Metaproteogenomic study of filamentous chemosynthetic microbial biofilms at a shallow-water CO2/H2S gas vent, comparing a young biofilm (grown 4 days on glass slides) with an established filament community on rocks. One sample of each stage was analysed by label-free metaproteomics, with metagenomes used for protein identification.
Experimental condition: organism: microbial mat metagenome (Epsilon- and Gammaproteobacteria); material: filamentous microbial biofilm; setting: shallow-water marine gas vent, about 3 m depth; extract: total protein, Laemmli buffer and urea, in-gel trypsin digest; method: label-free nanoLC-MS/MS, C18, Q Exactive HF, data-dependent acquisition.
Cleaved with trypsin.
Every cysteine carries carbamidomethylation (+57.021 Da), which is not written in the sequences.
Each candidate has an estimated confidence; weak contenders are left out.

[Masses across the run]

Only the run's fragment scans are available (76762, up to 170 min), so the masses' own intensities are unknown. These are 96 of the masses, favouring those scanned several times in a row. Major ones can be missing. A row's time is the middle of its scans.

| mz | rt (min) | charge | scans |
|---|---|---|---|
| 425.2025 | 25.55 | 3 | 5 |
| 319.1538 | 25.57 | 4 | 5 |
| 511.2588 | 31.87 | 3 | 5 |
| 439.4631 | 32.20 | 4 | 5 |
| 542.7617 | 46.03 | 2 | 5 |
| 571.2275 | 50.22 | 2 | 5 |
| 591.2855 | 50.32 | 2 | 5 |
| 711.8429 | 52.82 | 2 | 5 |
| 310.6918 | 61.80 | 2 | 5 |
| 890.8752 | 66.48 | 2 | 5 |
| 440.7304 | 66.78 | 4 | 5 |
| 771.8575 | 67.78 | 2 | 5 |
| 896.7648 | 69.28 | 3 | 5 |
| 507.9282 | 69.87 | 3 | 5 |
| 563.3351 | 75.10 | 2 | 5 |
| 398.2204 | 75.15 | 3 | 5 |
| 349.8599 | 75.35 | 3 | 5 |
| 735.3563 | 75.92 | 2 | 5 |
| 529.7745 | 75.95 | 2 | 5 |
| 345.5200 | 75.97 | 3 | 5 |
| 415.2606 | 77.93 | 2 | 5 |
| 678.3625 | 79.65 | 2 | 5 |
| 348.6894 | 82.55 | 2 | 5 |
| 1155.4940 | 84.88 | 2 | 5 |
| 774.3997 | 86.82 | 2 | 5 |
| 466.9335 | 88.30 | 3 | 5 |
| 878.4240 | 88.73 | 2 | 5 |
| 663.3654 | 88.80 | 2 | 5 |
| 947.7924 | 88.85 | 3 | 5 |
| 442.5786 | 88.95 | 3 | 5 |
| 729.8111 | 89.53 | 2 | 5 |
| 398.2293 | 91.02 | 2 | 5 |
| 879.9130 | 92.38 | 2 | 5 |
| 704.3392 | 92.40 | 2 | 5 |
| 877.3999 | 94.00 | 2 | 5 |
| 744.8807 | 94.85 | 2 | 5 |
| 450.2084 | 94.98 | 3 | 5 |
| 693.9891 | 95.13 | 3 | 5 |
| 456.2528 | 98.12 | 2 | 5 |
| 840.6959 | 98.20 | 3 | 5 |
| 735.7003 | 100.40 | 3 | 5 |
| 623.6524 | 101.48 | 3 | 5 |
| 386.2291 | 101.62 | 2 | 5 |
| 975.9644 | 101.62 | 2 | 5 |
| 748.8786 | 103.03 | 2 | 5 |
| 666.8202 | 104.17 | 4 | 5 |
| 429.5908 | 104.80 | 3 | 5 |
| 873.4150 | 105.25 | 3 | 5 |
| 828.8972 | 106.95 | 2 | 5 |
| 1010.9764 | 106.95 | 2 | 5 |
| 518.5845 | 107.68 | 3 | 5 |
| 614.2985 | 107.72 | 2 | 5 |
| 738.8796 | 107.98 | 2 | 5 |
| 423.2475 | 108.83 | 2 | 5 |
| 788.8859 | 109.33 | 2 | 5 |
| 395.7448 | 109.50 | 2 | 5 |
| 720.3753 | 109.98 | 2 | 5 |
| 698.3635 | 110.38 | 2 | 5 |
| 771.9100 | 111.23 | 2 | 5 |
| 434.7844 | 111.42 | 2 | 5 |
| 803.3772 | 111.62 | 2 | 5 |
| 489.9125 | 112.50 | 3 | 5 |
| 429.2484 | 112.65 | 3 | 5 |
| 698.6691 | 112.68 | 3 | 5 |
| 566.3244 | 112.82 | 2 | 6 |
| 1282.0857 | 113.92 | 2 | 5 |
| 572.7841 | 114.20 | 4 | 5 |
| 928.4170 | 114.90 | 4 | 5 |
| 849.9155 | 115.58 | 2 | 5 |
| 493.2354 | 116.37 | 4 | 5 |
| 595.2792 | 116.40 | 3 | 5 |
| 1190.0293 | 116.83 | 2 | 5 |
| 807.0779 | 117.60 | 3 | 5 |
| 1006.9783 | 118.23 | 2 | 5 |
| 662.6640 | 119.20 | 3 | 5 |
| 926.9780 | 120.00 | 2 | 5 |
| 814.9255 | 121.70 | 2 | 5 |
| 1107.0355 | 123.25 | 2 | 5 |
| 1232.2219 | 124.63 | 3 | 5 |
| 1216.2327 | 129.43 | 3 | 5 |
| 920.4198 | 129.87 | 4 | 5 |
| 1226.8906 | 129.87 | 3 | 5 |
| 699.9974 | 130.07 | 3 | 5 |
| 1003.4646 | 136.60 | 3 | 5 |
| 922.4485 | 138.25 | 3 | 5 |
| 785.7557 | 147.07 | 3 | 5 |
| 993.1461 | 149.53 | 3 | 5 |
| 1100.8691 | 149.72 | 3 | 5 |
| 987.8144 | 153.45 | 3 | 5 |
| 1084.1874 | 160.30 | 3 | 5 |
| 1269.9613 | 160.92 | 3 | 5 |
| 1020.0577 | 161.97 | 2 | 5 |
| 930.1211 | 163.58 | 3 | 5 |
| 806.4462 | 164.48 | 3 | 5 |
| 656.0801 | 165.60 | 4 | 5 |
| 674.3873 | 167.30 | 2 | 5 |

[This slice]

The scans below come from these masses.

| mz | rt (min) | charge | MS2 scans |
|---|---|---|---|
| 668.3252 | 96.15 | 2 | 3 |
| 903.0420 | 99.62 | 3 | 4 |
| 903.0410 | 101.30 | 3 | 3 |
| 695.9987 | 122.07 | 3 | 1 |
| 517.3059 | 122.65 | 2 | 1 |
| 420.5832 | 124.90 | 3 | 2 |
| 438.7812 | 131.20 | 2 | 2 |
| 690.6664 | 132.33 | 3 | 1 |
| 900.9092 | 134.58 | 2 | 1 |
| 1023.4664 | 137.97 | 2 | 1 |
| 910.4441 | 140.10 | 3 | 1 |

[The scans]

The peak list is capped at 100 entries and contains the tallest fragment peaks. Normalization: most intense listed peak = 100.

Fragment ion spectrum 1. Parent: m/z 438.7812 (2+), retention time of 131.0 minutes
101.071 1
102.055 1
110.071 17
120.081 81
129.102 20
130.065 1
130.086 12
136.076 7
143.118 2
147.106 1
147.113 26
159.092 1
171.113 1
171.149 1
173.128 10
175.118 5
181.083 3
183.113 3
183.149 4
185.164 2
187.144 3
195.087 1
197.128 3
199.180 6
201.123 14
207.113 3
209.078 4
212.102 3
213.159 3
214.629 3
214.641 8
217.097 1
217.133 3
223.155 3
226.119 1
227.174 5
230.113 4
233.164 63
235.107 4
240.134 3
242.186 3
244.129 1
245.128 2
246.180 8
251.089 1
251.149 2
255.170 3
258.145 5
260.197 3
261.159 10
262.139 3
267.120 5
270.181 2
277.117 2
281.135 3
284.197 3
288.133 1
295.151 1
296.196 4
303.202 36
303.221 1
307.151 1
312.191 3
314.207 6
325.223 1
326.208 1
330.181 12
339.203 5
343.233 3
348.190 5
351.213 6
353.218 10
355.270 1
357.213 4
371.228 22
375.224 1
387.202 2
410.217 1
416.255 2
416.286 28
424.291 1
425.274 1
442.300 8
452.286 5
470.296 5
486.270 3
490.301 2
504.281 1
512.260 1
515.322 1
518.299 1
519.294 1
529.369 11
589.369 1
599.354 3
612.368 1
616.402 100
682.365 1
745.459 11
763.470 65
Peak identities: [(120.08, "F immonium"), (129.10, "y1-H2O"), (130.09, "y1-NH3"), (143.12, "LG-CO internal"), (147.11, "y1"), (171.11, "LG internal"), (173.13, "SL-CO internal"), (183.11, "SL-H2O internal"), (199.18, "LL-CO internal"), (201.12, "SL internal"), (207.11, "FS-CO internal"), (217.10, "FS-H2O internal"), (227.17, "LL internal"), (233.16, "a2"), (235.11, "FS internal"), (246.18, "y2"), (261.16, "b2"), (270.18, "LGV internal"), (284.20, "LLG internal"), (296.20, "SLL-H2O internal"), (303.20, "y3"), (314.21, "SLL internal"), (330.18, "b3-H2O"), (348.19, "b3"), (371.23, "SLLG internal"), (416.29, "y4"), (529.37, "y5"), (616.40, "y6"), (745.46, "y7-H2O"), (763.47, "y7")]
Sequences that fit:
* IFSLLGVK: very strong

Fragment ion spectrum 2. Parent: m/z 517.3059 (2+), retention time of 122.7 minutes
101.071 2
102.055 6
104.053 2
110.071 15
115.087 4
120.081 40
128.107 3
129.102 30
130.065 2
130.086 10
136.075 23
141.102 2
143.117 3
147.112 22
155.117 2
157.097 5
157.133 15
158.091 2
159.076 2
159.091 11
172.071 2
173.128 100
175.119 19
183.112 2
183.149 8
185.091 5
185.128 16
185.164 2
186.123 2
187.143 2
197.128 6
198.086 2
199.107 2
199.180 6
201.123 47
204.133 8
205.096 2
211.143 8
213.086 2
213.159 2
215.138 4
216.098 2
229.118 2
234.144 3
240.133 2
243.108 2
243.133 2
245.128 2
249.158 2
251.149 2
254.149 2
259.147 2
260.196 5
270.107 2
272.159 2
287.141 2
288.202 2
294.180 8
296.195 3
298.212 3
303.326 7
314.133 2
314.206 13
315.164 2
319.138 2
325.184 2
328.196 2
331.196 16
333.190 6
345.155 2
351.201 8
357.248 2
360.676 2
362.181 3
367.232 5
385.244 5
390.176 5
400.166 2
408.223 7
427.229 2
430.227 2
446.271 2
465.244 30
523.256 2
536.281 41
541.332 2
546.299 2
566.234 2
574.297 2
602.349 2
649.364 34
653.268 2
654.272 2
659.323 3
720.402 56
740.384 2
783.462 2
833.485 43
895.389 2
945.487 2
Peak identities: [(120.08, "F immonium"), (129.10, "y1-H2O"), (130.09, "y1-NH3"), (147.11, "y1"), (157.13, "IA-CO internal"), (172.07, "GGG internal"), (173.13, "a2"), (183.11, "b2-H2O"), (185.13, "IA internal"), (201.12, "b2"), (205.10, "GF internal"), (243.11, "AGGG internal"), (294.18, "y2"), (296.20, "b3-H2O"), (298.21, "IIA internal"), (314.21, "b3"), (319.14, "GGGF internal"), (325.18, "y7++"), (333.19, "y3-H2O"), (351.20, "y3"), (357.25, "a4"), (367.23, "b4-H2O"), (385.24, "b4"), (408.22, "y4"), (465.24, "y5"), (536.28, "y6"), (649.36, "y7"), (720.40, "y8"), (833.49, "y9")]
Sequences that fit:
* SIIALAGGGFK: very strong

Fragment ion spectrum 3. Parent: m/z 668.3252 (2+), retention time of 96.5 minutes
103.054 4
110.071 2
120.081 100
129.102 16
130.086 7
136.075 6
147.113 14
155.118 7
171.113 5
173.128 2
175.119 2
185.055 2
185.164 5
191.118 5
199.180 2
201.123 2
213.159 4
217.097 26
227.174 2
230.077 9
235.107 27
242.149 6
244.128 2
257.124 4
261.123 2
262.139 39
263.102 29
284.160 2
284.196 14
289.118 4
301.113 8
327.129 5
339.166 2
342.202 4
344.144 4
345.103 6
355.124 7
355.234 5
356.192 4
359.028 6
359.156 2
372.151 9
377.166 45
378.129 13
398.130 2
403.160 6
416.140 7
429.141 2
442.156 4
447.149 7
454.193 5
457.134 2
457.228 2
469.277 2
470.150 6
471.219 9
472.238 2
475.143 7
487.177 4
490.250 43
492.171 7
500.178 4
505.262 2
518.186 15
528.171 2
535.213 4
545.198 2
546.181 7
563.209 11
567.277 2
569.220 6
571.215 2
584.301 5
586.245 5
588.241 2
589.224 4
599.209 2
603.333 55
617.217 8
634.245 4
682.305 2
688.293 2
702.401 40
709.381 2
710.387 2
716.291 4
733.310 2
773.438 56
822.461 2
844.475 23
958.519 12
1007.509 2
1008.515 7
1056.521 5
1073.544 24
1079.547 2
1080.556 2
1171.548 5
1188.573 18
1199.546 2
Peak identities: [(120.08, "F immonium"), (129.10, "y1-H2O"), (130.09, "y1-NH3"), (147.11, "y1"), (171.11, "AV internal"), (185.16, "VI-CO internal"), (199.18, "II-CO internal"), (213.16, "VI internal"), (227.17, "II internal"), (230.08, "DN internal"), (235.11, "a2"), (242.15, "AAV internal"), (244.13, "y2-H2O"), (257.12, "NAA internal"), (262.14, "y2"), (263.10, "b2"), (284.20, "AVI internal"), (301.11, "DNA internal"), (342.20, "IID internal"), (344.14, "IDD internal"), (345.10, "DDN internal"), (355.23, "AAVI internal"), (356.19, "NAAV internal"), (359.16, "y3-H2O"), (372.15, "DNAA internal"), (377.17, "y3"), (378.13, "b3"), (416.14, "DDNA internal"), (457.23, "IIDD internal"), (472.24, "y4-H2O"), (475.14, "b4-NH3"), (490.25, "y4"), (492.17, "b4"), (535.21, "a5"), (545.20, "b5-H2O"), (546.18, "b5-NH3"), (563.21, "b5"), (603.33, "y5"), (617.22, "b6-NH3"), (634.25, "b6"), (702.40, "y6"), (716.29, "b7-NH3"), (733.31, "b7"), (773.44, "y7"), (844.48, "y8"), (958.52, "y9"), (1073.54, "y10"), (1188.57, "y11")]
Sequences that fit:
* FDDNAAVIIDDK: very strong

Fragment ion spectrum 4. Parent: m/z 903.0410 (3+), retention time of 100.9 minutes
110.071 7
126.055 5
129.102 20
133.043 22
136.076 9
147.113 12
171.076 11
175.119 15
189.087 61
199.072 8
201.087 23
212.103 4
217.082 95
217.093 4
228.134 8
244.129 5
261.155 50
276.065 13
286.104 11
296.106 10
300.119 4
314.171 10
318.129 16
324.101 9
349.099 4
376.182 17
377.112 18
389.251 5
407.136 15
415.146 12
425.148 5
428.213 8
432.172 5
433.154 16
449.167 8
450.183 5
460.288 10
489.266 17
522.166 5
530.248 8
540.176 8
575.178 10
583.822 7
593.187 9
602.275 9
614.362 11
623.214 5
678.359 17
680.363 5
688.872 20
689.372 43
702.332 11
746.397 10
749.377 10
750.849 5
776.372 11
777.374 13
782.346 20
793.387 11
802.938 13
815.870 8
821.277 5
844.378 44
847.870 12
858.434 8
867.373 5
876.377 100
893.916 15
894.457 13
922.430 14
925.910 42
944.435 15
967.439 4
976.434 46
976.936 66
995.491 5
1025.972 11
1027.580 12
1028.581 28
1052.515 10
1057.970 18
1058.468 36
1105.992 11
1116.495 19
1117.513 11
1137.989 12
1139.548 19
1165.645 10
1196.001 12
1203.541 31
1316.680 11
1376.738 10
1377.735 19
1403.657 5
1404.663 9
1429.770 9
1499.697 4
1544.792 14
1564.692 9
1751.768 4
Peak identities: [(110.07, "H immonium"), (133.04, "C(cam) immonium"), (136.08, "Y immonium"), (175.12, "y1"), (201.09, "b2"), (389.25, "y3"), (460.29, "y4"), (530.25, "y9++"), (602.28, "y11++"), (614.36, "y6-CH4SO"), (678.36, "y6"), (793.39, "y7"), (815.87, "y15-CH4SO++"), (847.87, "y15++"), (858.43, "y8-CH4SO"), (922.43, "y8"), (995.49, "y9-CH4SO"), (1052.52, "y10-CH4SO"), (1139.55, "y11-CH4SO"), (1203.54, "y11")]
Sequences that fit:
* AETDCYTTAM[Oxidation]CALSGHEDAM[Oxidation]ATIR: strong
Apparently also in the isolation window: AEINPNHPNLTILDNK, 2+, precursor 901.97. Ions: y1 147.11, y2 261.16, b3 314.17, y3 376.18, b4 428.21, y4 489.27, b7 776.37, y9 1027.58

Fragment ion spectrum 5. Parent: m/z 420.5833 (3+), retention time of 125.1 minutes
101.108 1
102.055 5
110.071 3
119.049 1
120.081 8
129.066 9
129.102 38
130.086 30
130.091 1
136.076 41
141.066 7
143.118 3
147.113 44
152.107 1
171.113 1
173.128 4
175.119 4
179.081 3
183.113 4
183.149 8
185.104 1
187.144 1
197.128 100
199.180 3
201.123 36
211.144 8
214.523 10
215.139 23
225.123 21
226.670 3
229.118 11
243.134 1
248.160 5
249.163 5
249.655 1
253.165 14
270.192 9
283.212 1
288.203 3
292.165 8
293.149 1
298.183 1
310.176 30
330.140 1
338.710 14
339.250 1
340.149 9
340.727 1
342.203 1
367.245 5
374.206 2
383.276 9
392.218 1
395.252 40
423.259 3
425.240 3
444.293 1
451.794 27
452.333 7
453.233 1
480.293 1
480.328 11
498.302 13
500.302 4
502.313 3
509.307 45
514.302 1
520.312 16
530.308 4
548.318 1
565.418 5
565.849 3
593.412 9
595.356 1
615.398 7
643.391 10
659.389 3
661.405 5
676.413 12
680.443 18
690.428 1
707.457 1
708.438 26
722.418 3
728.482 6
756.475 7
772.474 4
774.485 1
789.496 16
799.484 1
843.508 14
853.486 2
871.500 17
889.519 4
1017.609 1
Peak identities: [(101.11, "K immonium"), (102.06, "a1"), (129.10, "y1-H2O"), (130.09, "y1-NH3"), (136.08, "Y immonium"), (147.11, "y1"), (183.15, "PI-CO internal"), (201.12, "LD-CO internal"), (211.14, "PI internal"), (215.14, "a2"), (225.12, "b2-H2O"), (229.12, "LD internal"), (243.13, "b2"), (270.19, "LR internal"), (292.17, "y2-H2O"), (293.15, "y2-NH3"), (310.18, "y2"), (338.71, "y5++"), (340.15, "b3-H2O"), (342.20, "LDL internal"), (367.25, "LRP internal"), (374.21, "PIY internal"), (383.28, "LLR internal"), (395.25, "y6++"), (423.26, "y3"), (451.79, "y7++"), (453.23, "b4-H2O"), (480.33, "LLRP internal"), (498.30, "DLLR internal"), (500.30, "y8-H2O++"), (509.31, "y8++"), (520.31, "y4"), (530.31, "RPIY internal"), (548.32, "b9-H2O++"), (565.85, "y9++"), (659.39, "y5-NH3"), (676.41, "y5"), (722.42, "b6-H2O"), (772.47, "y6-NH3"), (789.50, "y6"), (1017.61, "y8")]
Sequences that fit:
* ELDLLRPIYK: very strong

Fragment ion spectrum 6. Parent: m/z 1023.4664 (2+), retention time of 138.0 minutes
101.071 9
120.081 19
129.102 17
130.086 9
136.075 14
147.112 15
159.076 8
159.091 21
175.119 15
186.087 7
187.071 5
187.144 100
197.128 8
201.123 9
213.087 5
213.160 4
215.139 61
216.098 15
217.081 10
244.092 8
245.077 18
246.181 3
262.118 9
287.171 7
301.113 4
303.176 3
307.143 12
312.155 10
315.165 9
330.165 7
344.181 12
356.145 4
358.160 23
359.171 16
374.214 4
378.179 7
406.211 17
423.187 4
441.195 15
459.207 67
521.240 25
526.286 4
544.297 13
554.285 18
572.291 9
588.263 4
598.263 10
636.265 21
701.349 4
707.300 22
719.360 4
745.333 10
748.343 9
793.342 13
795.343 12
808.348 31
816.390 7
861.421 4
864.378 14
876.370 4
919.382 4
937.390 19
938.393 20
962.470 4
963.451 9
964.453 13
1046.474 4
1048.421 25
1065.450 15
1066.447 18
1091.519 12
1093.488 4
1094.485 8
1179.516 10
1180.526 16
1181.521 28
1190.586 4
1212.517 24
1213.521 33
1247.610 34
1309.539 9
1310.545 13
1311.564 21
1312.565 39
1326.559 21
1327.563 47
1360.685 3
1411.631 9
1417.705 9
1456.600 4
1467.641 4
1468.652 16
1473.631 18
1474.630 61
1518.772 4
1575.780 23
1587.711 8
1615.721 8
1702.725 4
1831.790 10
Peak identities: [(101.07, "Q immonium"), (120.08, "F immonium"), (129.10, "y1-H2O"), (130.09, "y1-NH3"), (147.11, "y1"), (201.12, "b2"), (246.18, "y2"), (312.16, "b3-H2O"), (330.17, "b3"), (406.21, "y3"), (441.20, "b4-H2O"), (459.21, "b4"), (521.24, "y4"), (544.30, "a5"), (554.29, "b5-H2O"), (572.29, "b5"), (636.27, "y5"), (701.35, "b6-H2O"), (707.30, "y6"), (719.36, "b6"), (808.35, "y7"), (919.38, "y8-H2O"), (937.39, "y8"), (938.39, "y8 iso1"), (963.45, "b8-NH3"), (964.45, "b8-NH3 iso1"), (1048.42, "y9-NH3"), (1065.45, "y9"), (1066.45, "y9 iso1"), (1212.52, "y10"), (1213.52, "y10 iso1"), (1309.54, "y11-NH3"), (1310.55, "y11-NH3 iso1"), (1326.56, "y11"), (1327.56, "y11 iso1"), (1456.60, "y12-NH3"), (1473.63, "y12"), (1474.63, "y12 iso1")]
Sequences that fit:
* SLEEIFNFQETADDCVK via the M+1 peak: very strong

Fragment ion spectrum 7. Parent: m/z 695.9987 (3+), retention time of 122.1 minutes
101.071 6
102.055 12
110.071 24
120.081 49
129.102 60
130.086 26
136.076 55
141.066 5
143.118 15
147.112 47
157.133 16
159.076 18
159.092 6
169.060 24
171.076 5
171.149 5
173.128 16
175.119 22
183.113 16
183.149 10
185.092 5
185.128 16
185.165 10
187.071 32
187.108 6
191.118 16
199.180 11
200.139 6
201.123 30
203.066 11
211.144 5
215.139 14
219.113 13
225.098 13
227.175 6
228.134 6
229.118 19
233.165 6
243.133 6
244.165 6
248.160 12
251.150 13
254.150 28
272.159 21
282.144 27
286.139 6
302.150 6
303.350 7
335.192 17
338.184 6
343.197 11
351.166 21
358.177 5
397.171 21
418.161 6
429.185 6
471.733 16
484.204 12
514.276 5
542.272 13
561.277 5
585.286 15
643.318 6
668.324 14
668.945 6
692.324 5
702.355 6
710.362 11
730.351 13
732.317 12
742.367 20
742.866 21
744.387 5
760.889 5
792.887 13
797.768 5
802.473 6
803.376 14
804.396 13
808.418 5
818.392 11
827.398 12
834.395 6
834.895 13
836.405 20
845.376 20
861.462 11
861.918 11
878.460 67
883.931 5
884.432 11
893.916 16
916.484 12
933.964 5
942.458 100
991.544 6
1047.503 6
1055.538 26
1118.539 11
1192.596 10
Peak identities: [(102.06, "a1"), (110.07, "H immonium"), (120.08, "F immonium"), (129.10, "y1-H2O"), (130.09, "y1-NH3"), (136.08, "Y immonium"), (147.11, "y1"), (159.08, "a2"), (159.09, "y3-H2O++"), (169.06, "b2-H2O"), (183.15, "LP-CO internal"), (187.07, "b2"), (201.12, "LD-CO internal"), (203.07, "DS internal"), (211.14, "LP internal"), (225.10, "SH internal"), (229.12, "LD internal"), (248.16, "y2"), (251.15, "HL internal"), (272.16, "a3"), (282.14, "b3-H2O"), (286.14, "GLD internal"), (335.19, "y3"), (338.18, "SHL internal"), (358.18, "PIM[Oxidation] internal"), (397.17, "b4-H2O"), (429.19, "GFSH internal"), (471.73, "y8++"), (484.20, "b5-H2O"), (585.29, "y5"), (668.32, "y6-CH4SO"), (710.36, "y13-CH4SO++"), (732.32, "y6"), (742.37, "y13++"), (742.87, "y13++ iso1"), (760.89, "y14-CH4SO++"), (792.89, "y14++"), (827.40, "y7-H2O"), (836.41, "y15++"), (861.92, "y16-CH4SO++"), (878.46, "y8-CH4SO"), (893.92, "y16++"), (942.46, "y8"), (991.54, "y9-CH4SO"), (1055.54, "y9"), (1192.60, "y10")]
Sequences that fit:
* EGLDSTGFSHLPIM[Oxidation]SYSTK: very strong

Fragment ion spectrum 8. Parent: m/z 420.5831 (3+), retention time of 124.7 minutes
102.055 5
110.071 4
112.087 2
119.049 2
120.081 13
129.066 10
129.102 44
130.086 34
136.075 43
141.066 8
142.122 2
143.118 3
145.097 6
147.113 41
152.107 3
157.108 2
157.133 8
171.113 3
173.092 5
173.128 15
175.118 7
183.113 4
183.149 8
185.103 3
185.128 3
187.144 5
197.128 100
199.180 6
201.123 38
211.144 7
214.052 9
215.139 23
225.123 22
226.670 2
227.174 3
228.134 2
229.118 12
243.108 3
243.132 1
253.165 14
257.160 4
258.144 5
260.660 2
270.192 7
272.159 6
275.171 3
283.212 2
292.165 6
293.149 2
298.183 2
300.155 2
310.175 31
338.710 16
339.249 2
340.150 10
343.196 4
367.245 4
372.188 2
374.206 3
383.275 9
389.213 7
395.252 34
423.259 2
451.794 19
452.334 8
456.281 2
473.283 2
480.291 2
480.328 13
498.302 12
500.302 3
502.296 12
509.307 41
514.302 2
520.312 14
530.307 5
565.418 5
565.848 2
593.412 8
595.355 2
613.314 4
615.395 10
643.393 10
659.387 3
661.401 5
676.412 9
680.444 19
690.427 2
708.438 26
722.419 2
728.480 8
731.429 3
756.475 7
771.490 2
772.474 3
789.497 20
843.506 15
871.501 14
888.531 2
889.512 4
Same precursor as scan 5 and at about the same time. The peaks in common include scan 5's y4, y5, y5++, y6, y6++, y7++, y8++ and y9++.
Peak identities: [(102.06, "a1"), (112.09, "R-NH3 immonium"), (129.10, "y1-H2O"), (130.09, "y1-NH3"), (136.08, "Y immonium"), (147.11, "y1"), (215.14, "a2"), (225.12, "b2-H2O"), (243.13, "b2"), (260.66, "y4++"), (292.17, "y2-H2O"), (293.15, "y2-NH3"), (310.18, "y2"), (338.71, "y5++"), (340.15, "b3-H2O"), (367.25, "LRP internal"), (374.21, "PIY internal"), (383.28, "LLR internal"), (395.25, "y6++"), (423.26, "y3"), (451.79, "y7++"), (480.33, "LLRP internal"), (498.30, "DLLR internal"), (500.30, "y8-H2O++"), (509.31, "y8++"), (520.31, "y4"), (530.31, "RPIY internal"), (565.85, "y9++"), (659.39, "y5-NH3"), (676.41, "y5"), (722.42, "b6-H2O"), (772.47, "y6-NH3"), (789.50, "y6")]
Sequences that fit:
* ELDLLRPIYK: very strong

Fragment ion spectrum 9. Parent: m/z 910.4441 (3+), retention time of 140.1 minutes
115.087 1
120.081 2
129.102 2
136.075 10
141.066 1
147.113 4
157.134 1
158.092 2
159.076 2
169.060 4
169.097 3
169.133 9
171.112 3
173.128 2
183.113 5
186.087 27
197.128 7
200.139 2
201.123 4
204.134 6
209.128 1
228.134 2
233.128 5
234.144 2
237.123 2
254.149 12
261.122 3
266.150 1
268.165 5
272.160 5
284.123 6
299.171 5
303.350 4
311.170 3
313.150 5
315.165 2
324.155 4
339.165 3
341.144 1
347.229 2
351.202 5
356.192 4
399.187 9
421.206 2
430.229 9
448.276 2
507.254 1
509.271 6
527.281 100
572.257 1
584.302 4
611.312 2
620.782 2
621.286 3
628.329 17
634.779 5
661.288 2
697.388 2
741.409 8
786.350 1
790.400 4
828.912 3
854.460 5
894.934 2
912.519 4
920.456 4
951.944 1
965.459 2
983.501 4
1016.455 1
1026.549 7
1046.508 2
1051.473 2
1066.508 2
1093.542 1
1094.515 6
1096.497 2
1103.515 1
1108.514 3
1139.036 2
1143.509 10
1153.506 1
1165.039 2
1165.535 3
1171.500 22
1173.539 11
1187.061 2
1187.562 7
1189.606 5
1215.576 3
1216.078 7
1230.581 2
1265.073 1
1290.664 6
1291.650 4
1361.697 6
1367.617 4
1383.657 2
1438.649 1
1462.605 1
Peak identities: [(120.08, "F immonium"), (129.10, "y1-H2O"), (147.11, "y1"), (173.13, "a2"), (183.11, "b2-H2O"), (201.12, "b2"), (234.14, "y2"), (254.15, "b3-H2O"), (272.16, "b3"), (347.23, "y3"), (448.28, "y4"), (611.31, "y11-H2O++"), (854.46, "y8"), (983.50, "y9"), (1093.54, "y10-H2O")]
Sequences that fit:
* LSALGTGDLDMPAMNQQEGTFTTLSK via the M+3 peak: strong

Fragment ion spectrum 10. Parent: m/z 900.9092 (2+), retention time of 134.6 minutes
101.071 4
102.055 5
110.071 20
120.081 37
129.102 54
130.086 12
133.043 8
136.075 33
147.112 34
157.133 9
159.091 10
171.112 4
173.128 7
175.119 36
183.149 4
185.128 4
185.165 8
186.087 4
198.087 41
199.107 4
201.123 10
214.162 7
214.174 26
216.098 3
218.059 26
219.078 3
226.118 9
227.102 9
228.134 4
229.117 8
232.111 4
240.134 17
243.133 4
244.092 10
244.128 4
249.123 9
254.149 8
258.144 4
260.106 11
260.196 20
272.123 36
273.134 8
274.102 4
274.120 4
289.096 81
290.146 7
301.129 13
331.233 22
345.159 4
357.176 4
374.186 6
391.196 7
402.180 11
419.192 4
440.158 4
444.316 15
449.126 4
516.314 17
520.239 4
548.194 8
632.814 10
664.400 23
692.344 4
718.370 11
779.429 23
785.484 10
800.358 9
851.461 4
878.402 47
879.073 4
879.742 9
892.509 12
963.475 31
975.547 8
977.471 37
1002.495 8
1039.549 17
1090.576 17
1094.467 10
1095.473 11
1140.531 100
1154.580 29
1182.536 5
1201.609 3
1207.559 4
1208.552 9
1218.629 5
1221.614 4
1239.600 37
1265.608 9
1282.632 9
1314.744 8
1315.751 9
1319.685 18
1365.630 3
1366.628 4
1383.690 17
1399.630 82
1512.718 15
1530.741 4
Peak identities: [(133.04, "C(cam) immonium"), (136.08, "Y immonium"), (175.12, "y1"), (218.06, "b2"), (289.10, "b3"), (290.15, "y2"), (345.16, "CAI internal"), (374.19, "a4"), (402.18, "b4"), (516.31, "y4"), (718.37, "y6"), (878.40, "y7"), (977.47, "y8"), (1140.53, "y9"), (1239.60, "y10"), (1399.63, "y11"), (1512.72, "y12")]
Sequences that fit:
* GCAICVYVCSDLLDR: very strong

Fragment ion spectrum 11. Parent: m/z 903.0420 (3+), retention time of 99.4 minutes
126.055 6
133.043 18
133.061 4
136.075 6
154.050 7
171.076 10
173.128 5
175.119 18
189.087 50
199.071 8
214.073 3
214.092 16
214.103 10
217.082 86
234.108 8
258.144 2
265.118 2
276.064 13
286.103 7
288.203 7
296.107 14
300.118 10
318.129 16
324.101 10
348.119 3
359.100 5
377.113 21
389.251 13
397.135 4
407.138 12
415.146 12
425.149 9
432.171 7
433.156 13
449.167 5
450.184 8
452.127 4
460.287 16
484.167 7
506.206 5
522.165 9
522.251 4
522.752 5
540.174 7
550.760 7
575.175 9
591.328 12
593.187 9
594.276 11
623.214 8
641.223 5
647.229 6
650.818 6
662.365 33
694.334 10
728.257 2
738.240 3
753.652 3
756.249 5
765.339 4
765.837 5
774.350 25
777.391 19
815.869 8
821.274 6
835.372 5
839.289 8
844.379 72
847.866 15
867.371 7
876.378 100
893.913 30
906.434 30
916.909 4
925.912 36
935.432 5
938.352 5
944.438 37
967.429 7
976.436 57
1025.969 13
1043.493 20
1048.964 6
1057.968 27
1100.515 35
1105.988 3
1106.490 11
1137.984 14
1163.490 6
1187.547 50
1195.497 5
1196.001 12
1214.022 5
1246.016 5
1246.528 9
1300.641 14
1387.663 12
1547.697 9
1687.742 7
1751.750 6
Peak identities: none
Sequences that fit: unidentified

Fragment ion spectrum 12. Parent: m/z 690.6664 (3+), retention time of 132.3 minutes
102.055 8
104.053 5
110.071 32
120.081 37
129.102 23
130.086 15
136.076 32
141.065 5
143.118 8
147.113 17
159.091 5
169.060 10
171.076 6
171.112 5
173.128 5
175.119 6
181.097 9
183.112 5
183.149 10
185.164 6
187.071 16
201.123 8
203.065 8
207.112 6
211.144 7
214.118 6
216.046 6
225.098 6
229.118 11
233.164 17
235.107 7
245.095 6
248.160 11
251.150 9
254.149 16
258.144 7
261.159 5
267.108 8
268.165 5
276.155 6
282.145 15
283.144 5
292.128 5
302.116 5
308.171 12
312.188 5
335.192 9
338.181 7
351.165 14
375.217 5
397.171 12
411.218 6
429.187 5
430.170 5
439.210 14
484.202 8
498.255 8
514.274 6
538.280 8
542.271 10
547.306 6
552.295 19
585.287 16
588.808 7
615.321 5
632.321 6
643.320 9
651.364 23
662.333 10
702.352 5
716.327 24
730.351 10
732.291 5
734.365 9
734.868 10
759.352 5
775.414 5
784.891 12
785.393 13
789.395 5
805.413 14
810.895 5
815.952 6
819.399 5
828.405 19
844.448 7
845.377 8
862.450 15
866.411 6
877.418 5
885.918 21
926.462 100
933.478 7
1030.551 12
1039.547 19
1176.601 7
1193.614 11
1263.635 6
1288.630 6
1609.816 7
Against scan 7, the neutral mass is about 16.00 Da lighter. The peaks in common include scan 7's b2, y1, y2, y3 and y5. Moved by the same mass, divided by the ion's charge: scan 7's y6 to 716.33, y8 to 926.46, y9 to 1039.55, y10 to 1176.60, y13++ to 734.37.
Peak identities: [(102.06, "a1"), (104.05, "M immonium"), (110.07, "H immonium"), (120.08, "F immonium"), (129.10, "y1-H2O"), (130.09, "y1-NH3"), (136.08, "Y immonium"), (143.12, "GL-CO internal"), (147.11, "y1"), (169.06, "b2-H2O"), (171.11, "GL internal"), (183.15, "LP-CO internal"), (187.07, "b2"), (201.12, "LD-CO internal"), (203.07, "DS internal"), (207.11, "FS-CO internal"), (211.14, "LP internal"), (225.10, "SH internal"), (229.12, "LD internal"), (235.11, "FS internal"), (248.16, "y2"), (251.15, "HL internal"), (282.15, "b3-H2O"), (292.13, "GFS internal"), (335.19, "y3"), (338.18, "SHL internal"), (397.17, "b4-H2O"), (429.19, "GFSH internal"), (484.20, "b5-H2O"), (498.26, "y4"), (585.29, "y5"), (588.81, "y10++"), (632.32, "y11++"), (716.33, "y6"), (734.37, "y13++"), (734.87, "y13++ iso1"), (784.89, "y14++"), (785.39, "y14++ iso1"), (819.40, "y15-H2O++"), (828.41, "y15++"), (885.92, "y16++"), (926.46, "y8"), (1039.55, "y9"), (1176.60, "y10"), (1263.64, "y11")]
Sequences that fit:
* EGLDSTGFSHLPIMSYSTK: very strong
Apparently also in the isolation window: FLGNSFVASGGTASLDSAIEK, 3+, precursor 691.02. Ions: b2 261.16, y2 276.16, y5 547.31, y6 662.33, y7 775.41, y8 862.45

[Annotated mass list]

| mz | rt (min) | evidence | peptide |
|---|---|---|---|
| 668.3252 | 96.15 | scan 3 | FDDNAAVIIDDK |
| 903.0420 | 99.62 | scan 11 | not assigned |
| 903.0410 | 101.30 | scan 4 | AETDCYTTAM[Oxidation]CALSGHEDAM[Oxidation]ATIR |
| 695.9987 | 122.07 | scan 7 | EGLDSTGFSHLPIM[Oxidation]SYSTK |
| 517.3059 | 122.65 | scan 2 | SIIALAGGGFK |
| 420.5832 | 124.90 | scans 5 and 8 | ELDLLRPIYK |
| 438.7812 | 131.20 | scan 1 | IFSLLGVK |
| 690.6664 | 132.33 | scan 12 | EGLDSTGFSHLPIMSYSTK |
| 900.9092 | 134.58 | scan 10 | GCAICVYVCSDLLDR |
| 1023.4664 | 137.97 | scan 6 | SLEEIFNFQETADDCVK via the M+1 peak |
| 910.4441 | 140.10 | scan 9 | LSALGTGDLDMPAMNQQEGTFTTLSK via the M+3 peak |